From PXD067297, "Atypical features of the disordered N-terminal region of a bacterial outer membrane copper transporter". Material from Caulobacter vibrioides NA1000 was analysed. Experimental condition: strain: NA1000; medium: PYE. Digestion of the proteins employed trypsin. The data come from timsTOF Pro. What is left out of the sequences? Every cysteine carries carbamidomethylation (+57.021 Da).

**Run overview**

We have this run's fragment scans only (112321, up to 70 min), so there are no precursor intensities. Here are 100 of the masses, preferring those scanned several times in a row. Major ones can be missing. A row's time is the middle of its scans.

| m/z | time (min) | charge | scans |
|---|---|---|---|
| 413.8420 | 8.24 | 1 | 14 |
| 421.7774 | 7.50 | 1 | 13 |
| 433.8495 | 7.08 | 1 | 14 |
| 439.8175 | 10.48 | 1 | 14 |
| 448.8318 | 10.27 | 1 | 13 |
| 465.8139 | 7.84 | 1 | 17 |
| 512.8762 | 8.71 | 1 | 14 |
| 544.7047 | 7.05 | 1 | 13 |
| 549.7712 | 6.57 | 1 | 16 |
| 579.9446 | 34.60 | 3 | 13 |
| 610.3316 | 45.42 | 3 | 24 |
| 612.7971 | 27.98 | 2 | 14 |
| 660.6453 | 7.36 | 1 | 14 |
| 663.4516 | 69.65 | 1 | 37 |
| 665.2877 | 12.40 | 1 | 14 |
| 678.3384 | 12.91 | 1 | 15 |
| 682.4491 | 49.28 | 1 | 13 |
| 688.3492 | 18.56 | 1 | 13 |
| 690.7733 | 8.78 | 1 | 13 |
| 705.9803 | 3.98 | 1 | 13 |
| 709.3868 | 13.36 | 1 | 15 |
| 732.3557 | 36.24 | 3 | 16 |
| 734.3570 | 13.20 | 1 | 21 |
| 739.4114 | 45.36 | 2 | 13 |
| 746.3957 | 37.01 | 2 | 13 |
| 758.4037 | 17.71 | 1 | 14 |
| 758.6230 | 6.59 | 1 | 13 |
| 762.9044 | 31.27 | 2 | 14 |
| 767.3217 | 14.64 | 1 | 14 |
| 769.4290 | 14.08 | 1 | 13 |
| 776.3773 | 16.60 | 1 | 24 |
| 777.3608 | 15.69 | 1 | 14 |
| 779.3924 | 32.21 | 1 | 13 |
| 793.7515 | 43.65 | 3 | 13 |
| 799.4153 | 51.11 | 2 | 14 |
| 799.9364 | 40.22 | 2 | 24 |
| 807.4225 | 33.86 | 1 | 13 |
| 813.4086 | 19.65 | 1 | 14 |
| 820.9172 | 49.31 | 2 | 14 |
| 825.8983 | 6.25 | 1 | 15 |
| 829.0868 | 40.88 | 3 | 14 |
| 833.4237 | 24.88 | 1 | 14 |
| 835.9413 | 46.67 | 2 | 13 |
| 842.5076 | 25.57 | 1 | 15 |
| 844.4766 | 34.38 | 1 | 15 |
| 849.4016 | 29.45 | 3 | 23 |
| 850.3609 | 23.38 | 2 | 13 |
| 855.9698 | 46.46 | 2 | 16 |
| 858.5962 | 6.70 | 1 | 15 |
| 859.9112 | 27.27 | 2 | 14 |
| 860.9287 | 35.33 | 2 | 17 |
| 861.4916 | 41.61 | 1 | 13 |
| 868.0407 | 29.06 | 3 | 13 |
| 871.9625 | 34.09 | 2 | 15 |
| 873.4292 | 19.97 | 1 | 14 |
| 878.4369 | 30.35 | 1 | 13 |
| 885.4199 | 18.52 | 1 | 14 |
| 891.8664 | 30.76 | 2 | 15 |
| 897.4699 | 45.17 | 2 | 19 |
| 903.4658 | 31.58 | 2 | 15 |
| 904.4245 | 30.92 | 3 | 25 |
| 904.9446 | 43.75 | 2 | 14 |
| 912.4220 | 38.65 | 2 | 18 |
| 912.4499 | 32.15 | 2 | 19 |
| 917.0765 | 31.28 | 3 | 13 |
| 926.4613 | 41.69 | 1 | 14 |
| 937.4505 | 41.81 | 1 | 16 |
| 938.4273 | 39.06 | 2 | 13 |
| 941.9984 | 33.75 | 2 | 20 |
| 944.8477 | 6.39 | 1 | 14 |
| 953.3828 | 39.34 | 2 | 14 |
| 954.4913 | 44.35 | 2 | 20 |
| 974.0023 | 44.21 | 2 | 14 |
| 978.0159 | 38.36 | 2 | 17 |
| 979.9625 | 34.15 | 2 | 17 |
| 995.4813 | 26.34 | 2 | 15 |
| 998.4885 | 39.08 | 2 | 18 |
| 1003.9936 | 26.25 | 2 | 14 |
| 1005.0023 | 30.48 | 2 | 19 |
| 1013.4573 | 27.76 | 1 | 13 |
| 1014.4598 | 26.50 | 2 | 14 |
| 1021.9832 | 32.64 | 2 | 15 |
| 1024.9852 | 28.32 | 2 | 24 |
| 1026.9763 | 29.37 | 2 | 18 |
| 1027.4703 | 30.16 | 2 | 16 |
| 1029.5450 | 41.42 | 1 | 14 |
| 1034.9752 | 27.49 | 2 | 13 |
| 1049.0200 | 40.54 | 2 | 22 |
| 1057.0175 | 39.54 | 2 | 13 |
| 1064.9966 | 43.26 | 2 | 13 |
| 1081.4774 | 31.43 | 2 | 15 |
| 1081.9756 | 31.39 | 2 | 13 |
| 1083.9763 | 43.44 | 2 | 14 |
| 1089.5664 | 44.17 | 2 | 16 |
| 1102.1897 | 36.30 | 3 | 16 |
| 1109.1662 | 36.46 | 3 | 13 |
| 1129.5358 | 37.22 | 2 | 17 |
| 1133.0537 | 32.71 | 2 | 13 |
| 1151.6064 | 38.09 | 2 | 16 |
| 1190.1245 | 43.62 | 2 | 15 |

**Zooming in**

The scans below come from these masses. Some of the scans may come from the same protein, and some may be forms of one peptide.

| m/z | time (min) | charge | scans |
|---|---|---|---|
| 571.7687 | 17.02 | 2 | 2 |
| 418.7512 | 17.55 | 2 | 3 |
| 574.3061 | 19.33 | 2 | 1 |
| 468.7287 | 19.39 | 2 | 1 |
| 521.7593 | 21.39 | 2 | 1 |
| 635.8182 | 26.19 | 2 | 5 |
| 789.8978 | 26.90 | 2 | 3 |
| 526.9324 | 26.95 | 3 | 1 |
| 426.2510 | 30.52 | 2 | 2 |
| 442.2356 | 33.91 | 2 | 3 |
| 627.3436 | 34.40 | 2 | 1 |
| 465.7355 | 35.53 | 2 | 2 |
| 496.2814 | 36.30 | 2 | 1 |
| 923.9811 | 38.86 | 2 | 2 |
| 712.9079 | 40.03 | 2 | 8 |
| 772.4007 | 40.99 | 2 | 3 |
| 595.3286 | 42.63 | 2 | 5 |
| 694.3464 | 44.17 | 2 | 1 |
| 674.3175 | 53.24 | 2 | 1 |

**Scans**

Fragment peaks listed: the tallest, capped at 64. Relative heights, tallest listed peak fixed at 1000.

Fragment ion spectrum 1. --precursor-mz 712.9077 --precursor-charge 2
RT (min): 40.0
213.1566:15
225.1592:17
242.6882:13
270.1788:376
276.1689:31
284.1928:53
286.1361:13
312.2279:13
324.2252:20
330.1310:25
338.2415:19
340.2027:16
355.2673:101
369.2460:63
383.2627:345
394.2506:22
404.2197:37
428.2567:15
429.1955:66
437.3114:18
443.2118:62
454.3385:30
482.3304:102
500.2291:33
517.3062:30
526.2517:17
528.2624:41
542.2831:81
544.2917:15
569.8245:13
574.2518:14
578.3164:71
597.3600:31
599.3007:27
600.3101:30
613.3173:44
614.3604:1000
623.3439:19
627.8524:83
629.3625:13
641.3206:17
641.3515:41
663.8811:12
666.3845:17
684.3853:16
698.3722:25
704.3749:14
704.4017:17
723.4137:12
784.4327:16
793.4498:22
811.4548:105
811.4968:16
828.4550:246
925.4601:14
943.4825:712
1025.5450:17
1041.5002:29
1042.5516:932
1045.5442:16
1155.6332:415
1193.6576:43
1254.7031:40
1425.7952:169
Annotation:
276.1689 → y2 +TR
404.2197 → y4 +GA
517.3062 → y5 +L
614.3604 → y6 +P
828.4550 → y8 +DV
943.4825 → y9 +D
1042.5516 → y10 +V
1155.6332 → y11 +I
578.3164 → y11++
1254.7031 → y12 +V
627.8524 → y12++
270.1788 → b3 +VAV
383.2627 → b4 +I
482.3304 → b5 +V
597.3600 → b6 +D
811.4548 → b8 +DV
925.4601 → y9-H2O
793.4498 → b8-H2O
355.2673 → a4
454.3385 → a5
704.4017 → precursor-NH3++
312.2279 → internal-VIV
330.1310 → internal-VDD
429.1955 → internal-VDDV
443.2118 → internal-IVDD
Candidates:
1. VAVIVDDVPLGATR [99%]
Protein: Fumarylacetoacetase superfamily protein (CCNA_02614, A0A0H3CB03)

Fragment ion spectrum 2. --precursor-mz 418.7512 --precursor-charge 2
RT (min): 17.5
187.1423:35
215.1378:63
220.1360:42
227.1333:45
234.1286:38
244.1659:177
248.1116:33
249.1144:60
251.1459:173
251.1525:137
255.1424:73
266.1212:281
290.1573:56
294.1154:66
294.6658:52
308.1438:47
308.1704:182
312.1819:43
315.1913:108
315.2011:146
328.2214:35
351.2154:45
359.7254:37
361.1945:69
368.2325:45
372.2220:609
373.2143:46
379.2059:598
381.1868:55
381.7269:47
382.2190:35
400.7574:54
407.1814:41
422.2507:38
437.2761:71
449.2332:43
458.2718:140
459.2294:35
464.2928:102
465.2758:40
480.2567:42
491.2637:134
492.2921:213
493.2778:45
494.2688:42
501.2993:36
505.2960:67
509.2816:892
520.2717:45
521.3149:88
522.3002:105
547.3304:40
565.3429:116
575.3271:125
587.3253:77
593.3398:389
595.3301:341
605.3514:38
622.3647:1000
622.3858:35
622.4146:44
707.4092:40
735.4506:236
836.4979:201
Annotation:
244.1659 → y2 +PK
315.2011 → y3 +A
372.2220 → y4 +G
509.2816 → y5 +H
255.1424 → y5++
622.3647 → y6 +L
735.4506 → y7 +L
368.2325 → y7++
215.1378 → b2 +TL
328.2214 → b3 +L
465.2758 → b4 +H
522.3002 → b5 +G
593.3398 → b6 +A
575.3271 → b6-H2O
187.1423 → a2
565.3429 → a6
836.4979 → precursor
266.1212 → internal-HGA
308.1704 → internal-LHG
379.2059 → internal-LHGA
Candidates:
1. TLLHGAPK [50%]
2. TILHGAPK [50%]
The I/L forms fit the peaks equally well.
Protein: Fumarylacetoacetase superfamily protein (CCNA_02614, A0A0H3CB03)

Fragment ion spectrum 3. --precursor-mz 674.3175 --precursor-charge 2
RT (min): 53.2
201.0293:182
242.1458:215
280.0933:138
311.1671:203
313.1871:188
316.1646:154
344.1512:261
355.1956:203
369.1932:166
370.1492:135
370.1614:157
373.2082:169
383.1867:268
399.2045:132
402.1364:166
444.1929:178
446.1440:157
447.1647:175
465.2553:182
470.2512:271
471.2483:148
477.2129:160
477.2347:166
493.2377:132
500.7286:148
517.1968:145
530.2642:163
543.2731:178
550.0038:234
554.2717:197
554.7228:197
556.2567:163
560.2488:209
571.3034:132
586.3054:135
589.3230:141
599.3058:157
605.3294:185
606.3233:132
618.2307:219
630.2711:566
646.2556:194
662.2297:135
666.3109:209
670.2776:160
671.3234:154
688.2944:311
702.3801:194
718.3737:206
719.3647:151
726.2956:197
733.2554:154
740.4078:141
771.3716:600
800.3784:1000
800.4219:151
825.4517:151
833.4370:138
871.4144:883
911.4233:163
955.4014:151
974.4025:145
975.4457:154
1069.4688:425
Annotation:
477.2129 → y4
718.3737 → y7 +GLA
446.1440 → b4
630.2711 → b6 +LA
800.3784 → b8 +GL
871.4144 → b9 +A
1069.4688 → b11-H2O
313.1871 → internal-AGLA
399.2045 → internal-GPML
Candidates:
1. CGPMLAGLAESLE [35%]
Protein: Fumarylacetoacetase superfamily protein (CCNA_02614, A0A0H3CB03), if the peptide is right

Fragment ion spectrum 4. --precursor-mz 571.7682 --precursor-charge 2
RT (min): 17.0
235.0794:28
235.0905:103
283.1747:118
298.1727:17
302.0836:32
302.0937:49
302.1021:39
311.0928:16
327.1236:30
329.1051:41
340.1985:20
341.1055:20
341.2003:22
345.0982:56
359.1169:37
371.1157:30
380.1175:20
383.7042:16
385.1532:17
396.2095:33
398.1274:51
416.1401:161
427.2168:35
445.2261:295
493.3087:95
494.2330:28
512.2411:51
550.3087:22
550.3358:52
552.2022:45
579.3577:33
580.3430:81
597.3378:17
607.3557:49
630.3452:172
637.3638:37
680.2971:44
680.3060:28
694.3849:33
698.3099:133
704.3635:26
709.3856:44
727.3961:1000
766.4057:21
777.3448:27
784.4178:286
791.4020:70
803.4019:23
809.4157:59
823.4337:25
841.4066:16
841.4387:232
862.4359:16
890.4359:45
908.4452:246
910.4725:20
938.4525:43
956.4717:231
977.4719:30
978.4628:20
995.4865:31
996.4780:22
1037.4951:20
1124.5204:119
Annotation:
235.0905 → y2 +SE
445.2261 → y4 +PI
630.3452 → y6 +GK
727.3961 → y7 +P
784.4178 → y8 +G
841.4387 → y9 +G
956.4717 → y10 +D
302.1021 → b3 +DAD
359.1169 → b4 +G
416.1401 → b5 +G
698.3099 → b8 +PGK
908.4452 → b10 +PI
995.4865 → b11 +S
427.2168 → y4-H2O
709.3856 → y7-H2O
766.4057 → y8-H2O
383.7042 → y8-H2O++
823.4337 → y9-H2O
938.4525 → y10-H2O
341.1055 → b4-H2O
398.1274 → b5-H2O
552.2022 → b7-H2O
680.2971 → b8-H2O
777.3448 → b9-H2O
890.4359 → b10-H2O
977.4719 → b11-H2O
283.1747 → internal-PGK
298.1727 → internal-PIS
340.1985 → internal-GPGK
493.3087 → internal-PGKPI
580.3430 → internal-PGKPIS
Candidates:
1. DADGGPGKPISE [99%]
Protein: Fumarylacetoacetase superfamily protein (CCNA_02614, A0A0H3CB03)

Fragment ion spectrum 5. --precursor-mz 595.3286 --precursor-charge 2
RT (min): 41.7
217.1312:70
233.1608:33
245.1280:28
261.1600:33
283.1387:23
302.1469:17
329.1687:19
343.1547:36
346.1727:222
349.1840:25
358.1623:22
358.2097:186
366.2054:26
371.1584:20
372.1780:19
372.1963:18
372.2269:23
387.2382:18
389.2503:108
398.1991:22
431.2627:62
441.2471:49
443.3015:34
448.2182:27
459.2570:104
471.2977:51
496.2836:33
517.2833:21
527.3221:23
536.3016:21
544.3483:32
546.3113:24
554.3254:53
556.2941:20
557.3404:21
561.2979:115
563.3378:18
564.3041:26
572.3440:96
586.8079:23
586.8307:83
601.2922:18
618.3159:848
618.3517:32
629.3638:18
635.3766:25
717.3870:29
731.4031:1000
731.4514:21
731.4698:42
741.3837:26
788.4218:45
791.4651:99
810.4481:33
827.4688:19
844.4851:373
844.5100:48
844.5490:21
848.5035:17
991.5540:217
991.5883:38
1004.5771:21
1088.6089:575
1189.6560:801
Annotation:
389.2503 → y3 +TIR
561.2979 → y5 +GD
618.3159 → y6 +G
731.4031 → y7 +L
366.2054 → y7++
844.4851 → y8 +L
991.5540 → y9 +F
496.2836 → y9++
1088.6089 → y10 +P
346.1727 → b3 +TPF
459.2570 → b4 +L
572.3440 → b5 +L
629.3638 → b6 +G
372.2269 → y3-NH3
601.2922 → y6-NH3
441.2471 → b4-H2O
431.2627 → a4
544.3483 → a5
1189.6560 → precursor
217.1312 → internal-PF-CO
245.1280 → internal-PF
261.1600 → internal-FL
358.2097 → internal-PFL
471.2977 → internal-PFLL
Candidates:
1. TPFLLGGDTIR [99%]
Protein: Fumarylacetoacetase superfamily protein (CCNA_02614, A0A0H3CB03)

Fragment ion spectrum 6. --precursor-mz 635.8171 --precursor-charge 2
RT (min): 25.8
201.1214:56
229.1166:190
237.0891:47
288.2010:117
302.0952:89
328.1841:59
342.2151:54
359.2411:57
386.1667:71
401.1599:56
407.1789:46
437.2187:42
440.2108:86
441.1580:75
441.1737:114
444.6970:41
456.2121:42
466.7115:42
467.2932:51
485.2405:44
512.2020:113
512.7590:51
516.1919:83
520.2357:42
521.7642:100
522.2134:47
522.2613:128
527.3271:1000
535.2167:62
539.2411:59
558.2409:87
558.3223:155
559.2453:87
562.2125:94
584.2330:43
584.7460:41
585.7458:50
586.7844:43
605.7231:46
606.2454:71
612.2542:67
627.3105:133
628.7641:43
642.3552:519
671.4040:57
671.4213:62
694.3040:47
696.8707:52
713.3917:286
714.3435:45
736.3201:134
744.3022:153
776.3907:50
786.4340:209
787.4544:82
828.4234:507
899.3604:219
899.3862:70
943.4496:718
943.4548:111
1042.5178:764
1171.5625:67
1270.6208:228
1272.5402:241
Annotation:
288.2010 → y2 +LR
359.2411 → y3 +A
527.3271 → y5 +PA
642.3552 → y6 +D
713.3917 → y7 +A
828.4234 → y8 +D
943.4496 → y9 +D
1042.5178 → y10 +V
521.7642 → y10++
1171.5625 → y11 +E
229.1166 → b2 +VE
328.1841 → b3 +V
558.2409 → b5 +DD
744.3022 → b7 +AD
342.2151 → y3-NH3
512.7590 → y10-H2O++
201.1214 → a2
627.3105 → precursor-NH3++
1270.6208 → precursor
302.0952 → internal-DDA
522.2613 → y10++ 13C
Candidates:
1. VEVDDADPAALR [99%]
Protein: NADPH--hemoprotein reductase (CCNA_03159, A0A0H3CBK6)

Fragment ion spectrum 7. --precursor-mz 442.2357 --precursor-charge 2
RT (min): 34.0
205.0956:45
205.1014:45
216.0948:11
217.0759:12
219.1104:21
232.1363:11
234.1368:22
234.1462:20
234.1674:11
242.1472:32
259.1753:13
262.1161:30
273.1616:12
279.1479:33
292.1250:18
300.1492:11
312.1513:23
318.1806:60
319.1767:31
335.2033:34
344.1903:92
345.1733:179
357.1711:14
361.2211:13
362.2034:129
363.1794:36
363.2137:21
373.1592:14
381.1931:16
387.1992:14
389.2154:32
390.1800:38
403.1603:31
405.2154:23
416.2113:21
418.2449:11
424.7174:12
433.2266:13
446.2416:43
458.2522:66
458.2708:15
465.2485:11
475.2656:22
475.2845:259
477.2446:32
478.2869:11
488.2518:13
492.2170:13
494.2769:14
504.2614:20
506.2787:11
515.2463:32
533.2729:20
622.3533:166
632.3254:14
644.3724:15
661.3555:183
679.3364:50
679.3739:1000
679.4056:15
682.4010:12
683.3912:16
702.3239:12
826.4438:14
Annotation:
234.1462 → y2 +SK
362.2034 → y3 +Q
475.2845 → y4 +L
622.3533 → y5 +F
679.3739 → y6 +G
826.4438 → y7 +F
205.0956 → b2 +GF
262.1161 → b3 +G
344.1903 → y3-H2O
345.1733 → y3-NH3
458.2522 → y4-NH3
661.3555 → y6-H2O
405.2154 → y7-NH3++
504.2614 → b5-H2O
632.3254 → b6-H2O
433.2266 → precursor-H2O++
216.0948 → internal-QS
242.1472 → internal-LQ
318.1806 → internal-GFL
389.2154 → internal-FLQ
465.2485 → internal-FGFL
Candidates:
1. GFGFLQSK [99%]
Protein: Fumarylacetoacetase superfamily protein (CCNA_02614, A0A0H3CB03)

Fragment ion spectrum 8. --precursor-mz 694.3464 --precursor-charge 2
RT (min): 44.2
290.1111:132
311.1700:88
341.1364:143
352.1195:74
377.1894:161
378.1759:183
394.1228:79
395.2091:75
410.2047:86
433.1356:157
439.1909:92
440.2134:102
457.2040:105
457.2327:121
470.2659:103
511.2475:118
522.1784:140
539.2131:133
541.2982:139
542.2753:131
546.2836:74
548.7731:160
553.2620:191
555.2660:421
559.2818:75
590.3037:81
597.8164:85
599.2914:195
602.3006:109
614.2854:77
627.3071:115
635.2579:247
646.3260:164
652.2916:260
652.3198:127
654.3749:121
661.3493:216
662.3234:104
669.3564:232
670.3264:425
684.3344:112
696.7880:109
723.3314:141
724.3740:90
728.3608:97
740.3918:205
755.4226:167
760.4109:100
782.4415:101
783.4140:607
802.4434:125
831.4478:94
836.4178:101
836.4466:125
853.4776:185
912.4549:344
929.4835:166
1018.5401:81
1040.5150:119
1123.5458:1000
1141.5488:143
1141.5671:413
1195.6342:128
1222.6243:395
Annotation:
395.2091 → b4
542.2753 → b5 +F
599.2914 → b6 +G
670.3264 → b7 +A
783.4140 → b8 +I
912.4549 → b9 +E
1040.5150 → b10 +Q
1141.5671 → b11 +T
377.1894 → b4-H2O
652.3198 → b7-H2O
1123.5458 → b11-H2O
1222.6243 → b12-H2O
755.4226 → a8
Candidates:
1. GHSIFGAIEQTVE [99%]
Protein: Fumarylacetoacetase superfamily protein (CCNA_02614, A0A0H3CB03)

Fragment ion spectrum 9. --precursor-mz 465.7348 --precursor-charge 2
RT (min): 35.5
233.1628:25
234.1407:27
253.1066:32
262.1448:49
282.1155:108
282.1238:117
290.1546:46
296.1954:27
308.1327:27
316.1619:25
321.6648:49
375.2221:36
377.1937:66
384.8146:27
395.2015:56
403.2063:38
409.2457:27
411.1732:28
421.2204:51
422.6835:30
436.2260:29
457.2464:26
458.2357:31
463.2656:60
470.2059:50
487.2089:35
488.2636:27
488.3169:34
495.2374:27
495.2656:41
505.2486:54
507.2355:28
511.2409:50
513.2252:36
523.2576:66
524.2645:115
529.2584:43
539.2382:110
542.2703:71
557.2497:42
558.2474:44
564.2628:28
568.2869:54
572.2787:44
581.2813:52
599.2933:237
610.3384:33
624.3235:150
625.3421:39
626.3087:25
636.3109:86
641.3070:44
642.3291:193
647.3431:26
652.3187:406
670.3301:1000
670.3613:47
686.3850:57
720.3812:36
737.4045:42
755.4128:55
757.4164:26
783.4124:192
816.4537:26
Relative to scan 8, the neutral mass is about 457.22 Da lighter. The peaks in common include scan 8's b4, b5, b6, b7 and b8.
Annotation:
395.2015 → b4
542.2703 → b5 +F
599.2933 → b6 +G
670.3301 → b7 +A
783.4124 → b8 +I
377.1937 → b4-H2O
524.2645 → b5-H2O
581.2813 → b6-H2O
652.3187 → b7-H2O
755.4128 → a8
Candidates:
1. GHSIFGAIE [99%]
Protein: Fumarylacetoacetase superfamily protein (CCNA_02614, A0A0H3CB03)

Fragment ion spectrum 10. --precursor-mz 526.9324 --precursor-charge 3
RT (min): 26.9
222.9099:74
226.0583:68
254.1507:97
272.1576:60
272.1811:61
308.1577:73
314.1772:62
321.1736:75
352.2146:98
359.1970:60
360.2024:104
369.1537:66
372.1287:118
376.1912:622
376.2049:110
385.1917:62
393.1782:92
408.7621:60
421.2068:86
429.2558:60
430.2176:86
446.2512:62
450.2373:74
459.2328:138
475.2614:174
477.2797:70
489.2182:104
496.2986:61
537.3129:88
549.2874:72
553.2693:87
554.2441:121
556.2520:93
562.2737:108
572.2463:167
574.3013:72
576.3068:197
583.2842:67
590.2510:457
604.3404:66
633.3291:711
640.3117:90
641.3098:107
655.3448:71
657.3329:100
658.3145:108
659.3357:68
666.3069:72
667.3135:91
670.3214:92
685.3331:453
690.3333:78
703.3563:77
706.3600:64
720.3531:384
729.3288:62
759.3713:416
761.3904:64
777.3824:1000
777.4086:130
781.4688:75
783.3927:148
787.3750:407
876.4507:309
Annotation:
376.1912 → y3 +SNR
475.2614 → y4 +V
576.3068 → y5 +T
633.3291 → y6 +G
720.3531 → y7 +S
777.3824 → y8 +G
876.4507 → y9 +V
574.3013 → y12++ +GTI
489.2182 → b5
590.2510 → b6 +T
703.3563 → b7 +I
759.3713 → y8-H2O
430.2176 → y9-NH3++
572.2463 → b6-H2O
685.3331 → b7-H2O
254.1507 → internal-GTI-H2O
272.1576 → internal-GTI
Candidates:
1. SLCAGTIVGSGTVSNR [99%]
Protein: Fumarylacetoacetase superfamily protein (CCNA_02614, A0A0H3CB03)

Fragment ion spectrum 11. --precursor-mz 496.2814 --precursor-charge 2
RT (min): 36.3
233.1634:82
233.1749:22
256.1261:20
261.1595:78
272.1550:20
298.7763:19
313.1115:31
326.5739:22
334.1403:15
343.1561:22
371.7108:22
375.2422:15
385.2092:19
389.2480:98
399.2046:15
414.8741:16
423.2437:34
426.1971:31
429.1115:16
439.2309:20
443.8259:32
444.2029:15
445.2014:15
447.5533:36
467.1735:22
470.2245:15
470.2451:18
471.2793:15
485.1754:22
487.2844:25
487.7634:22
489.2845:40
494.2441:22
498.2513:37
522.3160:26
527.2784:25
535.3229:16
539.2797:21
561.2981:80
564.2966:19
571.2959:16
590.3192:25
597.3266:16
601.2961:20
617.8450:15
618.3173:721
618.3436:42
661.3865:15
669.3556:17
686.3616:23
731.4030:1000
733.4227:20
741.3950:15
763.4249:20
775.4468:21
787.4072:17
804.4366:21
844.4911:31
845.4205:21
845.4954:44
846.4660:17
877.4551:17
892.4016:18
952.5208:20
Against scan 5, the neutral mass is about 198.09 Da lighter. Shared peaks include scan 5's y3, y5, y6, y7 and y8. Moved by the same mass: scan 5's b4 to 261.1595 (b2 here).
Annotation:
389.2480 → y3 +TIR
561.2981 → y5 +GD
618.3173 → y6 +G
731.4030 → y7 +L
844.4911 → y8 +L
261.1595 → b2 +FL
601.2961 → y6-NH3
233.1634 → a2
487.7634 → precursor-NH3++
Candidates:
1. FLLGGDTIR [99%]
Protein: Fumarylacetoacetase superfamily protein (CCNA_02614, A0A0H3CB03)

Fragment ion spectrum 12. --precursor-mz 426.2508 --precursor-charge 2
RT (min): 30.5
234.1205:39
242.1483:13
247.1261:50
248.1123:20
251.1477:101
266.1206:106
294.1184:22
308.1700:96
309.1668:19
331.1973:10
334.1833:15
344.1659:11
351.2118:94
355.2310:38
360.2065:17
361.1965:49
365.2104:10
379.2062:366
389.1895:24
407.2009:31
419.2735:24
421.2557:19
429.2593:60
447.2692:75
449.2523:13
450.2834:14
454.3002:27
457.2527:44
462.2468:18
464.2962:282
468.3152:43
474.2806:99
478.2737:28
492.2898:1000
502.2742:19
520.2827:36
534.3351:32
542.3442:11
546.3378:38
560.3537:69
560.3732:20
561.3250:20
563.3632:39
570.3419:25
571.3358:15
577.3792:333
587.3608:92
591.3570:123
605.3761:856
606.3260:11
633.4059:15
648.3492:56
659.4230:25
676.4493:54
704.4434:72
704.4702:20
Annotation:
247.1261 → y2 +VE
360.2065 → y3 +L
251.1477 → b2 +LH
308.1700 → b3 +G
379.2062 → b4 +A
492.2898 → b5 +L
605.3761 → b6 +L
704.4434 → b7 +V
361.1965 → b4-H2O
474.2806 → b5-H2O
587.3608 → b6-H2O
351.2118 → a4
464.2962 → a5
577.3792 → a6
676.4493 → a7
242.1483 → internal-GAL
266.1206 → internal-HGA
355.2310 → internal-GALL
Candidates:
1. LHGALLVE [99%]
Protein: Fumarylacetoacetase superfamily protein (CCNA_02614, A0A0H3CB03)

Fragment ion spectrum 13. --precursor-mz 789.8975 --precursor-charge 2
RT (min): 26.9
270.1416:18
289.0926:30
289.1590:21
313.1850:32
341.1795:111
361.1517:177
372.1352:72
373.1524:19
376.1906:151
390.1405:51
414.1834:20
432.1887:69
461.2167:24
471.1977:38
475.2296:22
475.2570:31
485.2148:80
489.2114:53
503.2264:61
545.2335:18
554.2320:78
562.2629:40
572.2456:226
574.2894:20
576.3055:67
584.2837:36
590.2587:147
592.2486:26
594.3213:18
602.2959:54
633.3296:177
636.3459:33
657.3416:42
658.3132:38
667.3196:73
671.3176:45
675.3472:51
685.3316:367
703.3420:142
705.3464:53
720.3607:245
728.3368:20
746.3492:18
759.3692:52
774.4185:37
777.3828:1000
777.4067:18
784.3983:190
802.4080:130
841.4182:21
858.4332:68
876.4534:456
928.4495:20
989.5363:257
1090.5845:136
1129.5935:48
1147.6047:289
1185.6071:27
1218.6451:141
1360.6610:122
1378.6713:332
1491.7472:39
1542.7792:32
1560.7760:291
Same neutral mass as scan 10, in a different charge state and at about the same time. Shared peaks include that scan's b7, y3, y4, y5, y6, y7, y8 and y9.
Annotation:
289.1590 → y2 +NR
376.1906 → y3 +S
475.2570 → y4 +V
576.3055 → y5 +T
633.3296 → y6 +G
720.3607 → y7 +S
777.3828 → y8 +G
876.4534 → y9 +V
989.5363 → y10 +I
1090.5845 → y11 +T
1147.6047 → y12 +G
1218.6451 → y13 +A
1378.6713 → y14 +C
1491.7472 → y15 +L
361.1517 → b3 +SLC
432.1887 → b4 +A
489.2114 → b5 +G
590.2587 → b6 +T
703.3420 → b7 +I
802.4080 → b8 +V
759.3692 → y8-H2O
858.4332 → y9-H2O
1129.5935 → y12-H2O
1360.6610 → y14-H2O
414.1834 → b4-H2O
471.1977 → b5-H2O
572.2456 → b6-H2O
685.3316 → b7-H2O
784.3983 → b8-H2O
841.4182 → b9-H2O
928.4495 → b10-H2O
1185.6071 → b13-H2O
461.2167 → a5
562.2629 → a6
675.3472 → a7
774.4185 → a8
390.1405 → internal-CAGT
Candidates:
1. SLCAGTIVGSGTVSNR [99%]
Protein: Fumarylacetoacetase superfamily protein (CCNA_02614, A0A0H3CB03)

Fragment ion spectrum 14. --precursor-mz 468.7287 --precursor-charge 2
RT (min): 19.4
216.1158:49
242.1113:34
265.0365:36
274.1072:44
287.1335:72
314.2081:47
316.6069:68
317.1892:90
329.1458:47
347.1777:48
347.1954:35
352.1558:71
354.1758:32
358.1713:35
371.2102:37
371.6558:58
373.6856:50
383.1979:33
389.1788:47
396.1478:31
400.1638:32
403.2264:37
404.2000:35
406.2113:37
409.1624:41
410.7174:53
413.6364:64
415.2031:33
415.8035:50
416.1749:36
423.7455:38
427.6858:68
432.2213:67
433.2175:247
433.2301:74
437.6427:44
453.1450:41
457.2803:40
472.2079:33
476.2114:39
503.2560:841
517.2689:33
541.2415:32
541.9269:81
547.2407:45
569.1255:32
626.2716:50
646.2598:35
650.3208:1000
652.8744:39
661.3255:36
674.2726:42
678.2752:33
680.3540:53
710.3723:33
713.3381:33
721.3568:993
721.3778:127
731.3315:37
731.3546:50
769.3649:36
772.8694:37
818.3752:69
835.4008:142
Annotation:
317.1892 → y3 +AAR
432.2213 → y4 +D
503.2560 → y5 +A
650.3208 → y6 +F
721.3568 → y7 +A
835.4008 → y8 +N
287.1335 → b3 +TNA
818.3752 → y8-NH3
674.2726 → b7-NH3
329.1458 → internal-ADAA
Candidates:
1. TNAFADAAR [99%]
Protein: N-acyl-D-glucosamine 2-epimerase (CCNA_03732, A0A0H3CCZ1)

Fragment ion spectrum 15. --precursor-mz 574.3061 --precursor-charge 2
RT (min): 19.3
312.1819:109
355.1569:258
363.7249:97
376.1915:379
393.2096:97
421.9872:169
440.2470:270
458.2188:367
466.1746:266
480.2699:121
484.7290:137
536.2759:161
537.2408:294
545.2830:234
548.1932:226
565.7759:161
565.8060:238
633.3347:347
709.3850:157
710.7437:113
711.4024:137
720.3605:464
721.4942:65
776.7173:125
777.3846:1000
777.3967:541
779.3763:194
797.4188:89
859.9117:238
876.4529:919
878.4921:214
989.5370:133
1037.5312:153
Relative to scan 10, this peptide measures about 431.18 Da lighter. The peaks in common include scan 10's y3, y6, y7, y8 and y9.
Annotation:
376.1915 → y3 +SNR
633.3347 → y6 +GTV
720.3605 → y7 +S
777.3846 → y8 +G
876.4529 → y9 +V
989.5370 → y10 +I
Candidates:
1. GTIVGSGTVSNR [99%]
Protein: Fumarylacetoacetase superfamily protein (CCNA_02614, A0A0H3CB03)

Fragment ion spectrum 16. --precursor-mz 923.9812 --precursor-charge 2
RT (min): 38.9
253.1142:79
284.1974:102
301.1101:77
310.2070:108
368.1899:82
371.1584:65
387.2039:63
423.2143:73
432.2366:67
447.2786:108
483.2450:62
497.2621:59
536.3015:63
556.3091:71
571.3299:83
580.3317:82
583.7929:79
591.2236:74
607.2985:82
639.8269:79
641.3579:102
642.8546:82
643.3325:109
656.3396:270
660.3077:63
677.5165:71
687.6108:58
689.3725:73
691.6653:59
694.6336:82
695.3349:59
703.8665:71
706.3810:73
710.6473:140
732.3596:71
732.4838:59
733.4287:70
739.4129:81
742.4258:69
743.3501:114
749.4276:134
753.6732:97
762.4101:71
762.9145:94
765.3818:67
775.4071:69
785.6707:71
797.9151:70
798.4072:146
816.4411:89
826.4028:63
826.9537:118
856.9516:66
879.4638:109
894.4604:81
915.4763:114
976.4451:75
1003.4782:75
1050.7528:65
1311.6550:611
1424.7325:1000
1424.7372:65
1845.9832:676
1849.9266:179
Annotation:
253.1142 → y2 +YA
536.3015 → y5 +LVA
1311.6550 → b14
656.3396 → b14++
1424.7372 → b15 +L
762.4101 → b16++ +V
797.9151 → b17++ +A
879.4638 → b18++ +Y
368.1899 → b4-H2O
703.8665 → b15-H2O++
915.4763 → precursor-NH3++
284.1974 → internal-LVA
371.1584 → internal-SGEP
762.9145 → b16++ 13C
Candidates:
1. KAADALSQGSGEPVLVAYA [35%]
Protein: NADPH--hemoprotein reductase (CCNA_03159, A0A0H3CBK6), if the peptide is right

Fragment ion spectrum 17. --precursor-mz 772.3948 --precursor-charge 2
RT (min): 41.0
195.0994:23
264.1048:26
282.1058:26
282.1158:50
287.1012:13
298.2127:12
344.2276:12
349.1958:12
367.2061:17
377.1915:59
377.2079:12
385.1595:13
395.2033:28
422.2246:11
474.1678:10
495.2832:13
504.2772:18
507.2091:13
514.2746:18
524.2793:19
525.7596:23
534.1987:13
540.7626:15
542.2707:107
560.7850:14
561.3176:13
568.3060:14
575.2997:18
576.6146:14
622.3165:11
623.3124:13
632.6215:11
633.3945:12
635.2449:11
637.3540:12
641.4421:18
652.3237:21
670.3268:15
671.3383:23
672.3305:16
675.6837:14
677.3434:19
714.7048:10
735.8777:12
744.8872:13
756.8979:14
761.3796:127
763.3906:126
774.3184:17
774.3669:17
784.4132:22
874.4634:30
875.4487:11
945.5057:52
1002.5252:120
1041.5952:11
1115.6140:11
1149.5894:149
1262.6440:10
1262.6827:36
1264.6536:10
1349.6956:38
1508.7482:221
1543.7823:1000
Against scan 8, the neutral mass is about 156.10 Da heavier. Recurring here: scan 8's b4, b5 and b7.
Annotation:
504.2772 → y4
761.3796 → y6 +EQ
874.4634 → y7 +I
945.5057 → y8 +A
1002.5252 → y9 +G
1149.5894 → y10 +F
575.2997 → y10++
1262.6827 → y11 +I
1349.6956 → y12 +S
282.1158 → b3 +GHS
395.2033 → b4 +I
542.2707 → b5 +F
670.3268 → b7 +GA
264.1048 → b3-H2O
377.1915 → b4-H2O
652.3237 → b7-H2O
367.2061 → a4
514.2746 → a5
763.3906 → precursor-H2O++
1543.7823 → precursor
Candidates:
1. GHSIFGAIEQTVER [99%]
Protein: Fumarylacetoacetase superfamily protein (CCNA_02614, A0A0H3CB03)

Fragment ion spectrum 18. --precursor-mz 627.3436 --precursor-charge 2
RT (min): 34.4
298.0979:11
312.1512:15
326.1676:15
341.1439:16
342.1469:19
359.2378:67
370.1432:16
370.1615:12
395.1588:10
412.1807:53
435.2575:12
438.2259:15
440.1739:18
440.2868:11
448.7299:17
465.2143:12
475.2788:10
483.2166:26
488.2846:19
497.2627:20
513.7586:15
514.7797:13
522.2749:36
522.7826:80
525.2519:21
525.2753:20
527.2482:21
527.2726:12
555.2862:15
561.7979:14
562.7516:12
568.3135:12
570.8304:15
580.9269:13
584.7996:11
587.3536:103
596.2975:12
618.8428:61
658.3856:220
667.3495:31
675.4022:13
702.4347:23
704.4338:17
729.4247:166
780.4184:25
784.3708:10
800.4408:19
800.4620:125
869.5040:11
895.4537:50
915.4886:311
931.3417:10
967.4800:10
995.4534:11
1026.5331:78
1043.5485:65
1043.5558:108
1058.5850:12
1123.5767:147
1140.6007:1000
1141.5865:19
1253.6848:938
Annotation:
359.2378 → y3 +ALR
587.3536 → y5 +LD
658.3856 → y6 +A
729.4247 → y7 +A
800.4620 → y8 +A
915.4886 → y9 +D
1043.5485 → y10 +Q
522.2749 → y10++
1140.6007 → y11 +P
525.2753 → b5
596.2975 → b6 +A
667.3495 → b7 +A
780.4184 → b8 +L
895.4537 → b9 +D
1026.5331 → y10-NH3
513.7586 → y10-NH3++
1123.5767 → y11-NH3
561.7979 → y11-H2O++
618.8428 → precursor-NH3++
1253.6848 → precursor
341.1439 → internal-PQD
412.1807 → internal-PQDA
483.2166 → internal-PQDAA
Candidates:
1. LPQDAAALDALR [99%]
Protein: NADPH--hemoprotein reductase (CCNA_03159, A0A0H3CBK6)

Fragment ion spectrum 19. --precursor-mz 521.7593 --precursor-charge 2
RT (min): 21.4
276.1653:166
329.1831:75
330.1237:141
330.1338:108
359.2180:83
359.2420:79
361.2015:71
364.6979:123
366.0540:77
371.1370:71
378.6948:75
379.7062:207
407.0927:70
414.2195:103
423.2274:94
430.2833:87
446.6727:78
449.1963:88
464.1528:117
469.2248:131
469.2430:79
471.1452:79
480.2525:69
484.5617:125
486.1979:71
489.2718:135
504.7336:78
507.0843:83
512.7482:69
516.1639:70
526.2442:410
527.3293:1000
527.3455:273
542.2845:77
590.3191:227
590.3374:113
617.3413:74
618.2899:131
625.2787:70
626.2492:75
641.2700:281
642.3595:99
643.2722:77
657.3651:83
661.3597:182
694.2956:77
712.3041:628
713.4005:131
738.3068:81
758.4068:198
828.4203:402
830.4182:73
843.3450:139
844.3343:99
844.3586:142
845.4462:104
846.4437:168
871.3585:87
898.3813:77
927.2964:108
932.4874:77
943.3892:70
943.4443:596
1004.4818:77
Against scan 6, the neutral mass is about 228.12 Da lighter. Shared peaks include that scan's y3, y5, y6, y7, y8 and y9. Shifted by that mass: scan 6's b5 to 330.1338 (b3 here).
Annotation:
359.2420 → y3 +ALR
430.2833 → y4 +A
527.3293 → y5 +P
642.3595 → y6 +D
713.4005 → y7 +A
828.4203 → y8 +D
943.4443 → y9 +D
330.1338 → b3 +VDD
512.7482 → precursor-H2O++
Candidates:
1. VDDADPAALR [99%]
Protein: NADPH--hemoprotein reductase (CCNA_03159, A0A0H3CBK6)

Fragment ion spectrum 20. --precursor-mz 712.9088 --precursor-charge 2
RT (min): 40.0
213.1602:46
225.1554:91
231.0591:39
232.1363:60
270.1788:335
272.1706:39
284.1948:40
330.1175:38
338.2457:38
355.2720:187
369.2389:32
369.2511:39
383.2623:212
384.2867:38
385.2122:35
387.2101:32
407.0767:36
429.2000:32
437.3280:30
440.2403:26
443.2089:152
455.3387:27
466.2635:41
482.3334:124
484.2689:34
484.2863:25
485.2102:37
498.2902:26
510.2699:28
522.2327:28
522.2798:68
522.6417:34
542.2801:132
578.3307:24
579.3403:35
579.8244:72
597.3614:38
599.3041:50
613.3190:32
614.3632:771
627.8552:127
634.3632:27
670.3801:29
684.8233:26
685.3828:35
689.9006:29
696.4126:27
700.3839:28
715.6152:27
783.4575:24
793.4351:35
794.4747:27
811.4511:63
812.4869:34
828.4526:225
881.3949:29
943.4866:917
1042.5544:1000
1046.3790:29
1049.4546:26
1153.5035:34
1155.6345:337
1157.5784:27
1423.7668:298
Same precursor as scan 1 and at about the same time. The peaks in common include scan 1's b8, y6, y8, y9, y10, y11, y11++ and y12++.
Annotation:
614.3632 → y6
828.4526 → y8 +DV
943.4866 → y9 +D
1042.5544 → y10 +V
1155.6345 → y11 +I
578.3307 → y11++
627.8552 → y12++ +V
270.1788 → b3 +VAV
383.2623 → b4 +I
482.3334 → b5 +V
597.3614 → b6 +D
811.4511 → b8 +DV
696.4126 → y7-NH3
579.3403 → b6-H2O
793.4351 → b8-H2O
355.2720 → a4
783.4575 → a8
213.1602 → internal-VI
231.0591 → internal-DD
284.1948 → internal-AVI
429.2000 → internal-VDDV
Candidates:
1. VAVIVDDVPLGATR [90%]
Protein: Fumarylacetoacetase superfamily protein (CCNA_02614, A0A0H3CB03)

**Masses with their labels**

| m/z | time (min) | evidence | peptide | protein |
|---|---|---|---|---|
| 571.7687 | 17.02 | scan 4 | DADGGPGKPISE | Fumarylacetoacetase superfamily protein (A0A0H3CB03) |
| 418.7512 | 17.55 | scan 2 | TLLHGAPK (I or L uncertain) | Fumarylacetoacetase superfamily protein (A0A0H3CB03) |
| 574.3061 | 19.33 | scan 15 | GTIVGSGTVSNR | Fumarylacetoacetase superfamily protein (A0A0H3CB03) |
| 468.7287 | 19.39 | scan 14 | TNAFADAAR | N-acyl-D-glucosamine 2-epimerase (A0A0H3CCZ1) |
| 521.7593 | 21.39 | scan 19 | VDDADPAALR | NADPH--hemoprotein reductase (A0A0H3CBK6) |
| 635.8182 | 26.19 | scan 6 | VEVDDADPAALR | NADPH--hemoprotein reductase (A0A0H3CBK6) |
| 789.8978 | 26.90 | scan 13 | SLCAGTIVGSGTVSNR | Fumarylacetoacetase superfamily protein (A0A0H3CB03) |
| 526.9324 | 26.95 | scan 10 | SLCAGTIVGSGTVSNR | Fumarylacetoacetase superfamily protein (A0A0H3CB03) |
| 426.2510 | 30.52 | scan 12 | LHGALLVE | Fumarylacetoacetase superfamily protein (A0A0H3CB03) |
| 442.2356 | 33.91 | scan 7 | GFGFLQSK | Fumarylacetoacetase superfamily protein (A0A0H3CB03) |
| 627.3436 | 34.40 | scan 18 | LPQDAAALDALR | NADPH--hemoprotein reductase (A0A0H3CBK6) |
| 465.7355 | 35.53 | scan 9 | GHSIFGAIE | Fumarylacetoacetase superfamily protein (A0A0H3CB03) |
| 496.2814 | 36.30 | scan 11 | FLLGGDTIR | Fumarylacetoacetase superfamily protein (A0A0H3CB03) |
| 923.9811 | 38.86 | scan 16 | KAADALSQGSGEPVLVAYA (only a guess) | NADPH--hemoprotein reductase (A0A0H3CBK6), if the peptide is right |
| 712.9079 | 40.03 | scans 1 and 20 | VAVIVDDVPLGATR | Fumarylacetoacetase superfamily protein (A0A0H3CB03) |
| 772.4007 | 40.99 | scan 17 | GHSIFGAIEQTVER | Fumarylacetoacetase superfamily protein (A0A0H3CB03) |
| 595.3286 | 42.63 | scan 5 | TPFLLGGDTIR | Fumarylacetoacetase superfamily protein (A0A0H3CB03) |
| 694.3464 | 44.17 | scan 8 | GHSIFGAIEQTVE | Fumarylacetoacetase superfamily protein (A0A0H3CB03) |
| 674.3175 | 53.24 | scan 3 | CGPMLAGLAESLE (only a guess) | Fumarylacetoacetase superfamily protein (A0A0H3CB03), if the peptide is right |

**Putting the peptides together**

- Scans 1, 2, 4, 5, 7, 8, 9, 10, 11, 12, 13, 15, 17 and 20: 12 peptides of Fumarylacetoacetase superfamily protein (CCNA_02614, A0A0H3CB03). These scans cover residues 141-154, 183-190, 214-221, 252-279, 295-313 and 321-334 of its 335 residues. Scan 3 may belong here too.
- Scans 6, 18 and 19: 3 peptides of NADPH--hemoprotein reductase (CCNA_03159, A0A0H3CBK6). These scans cover residues 174-185 and 280-291 of its 504 residues. Scan 16 may belong here too.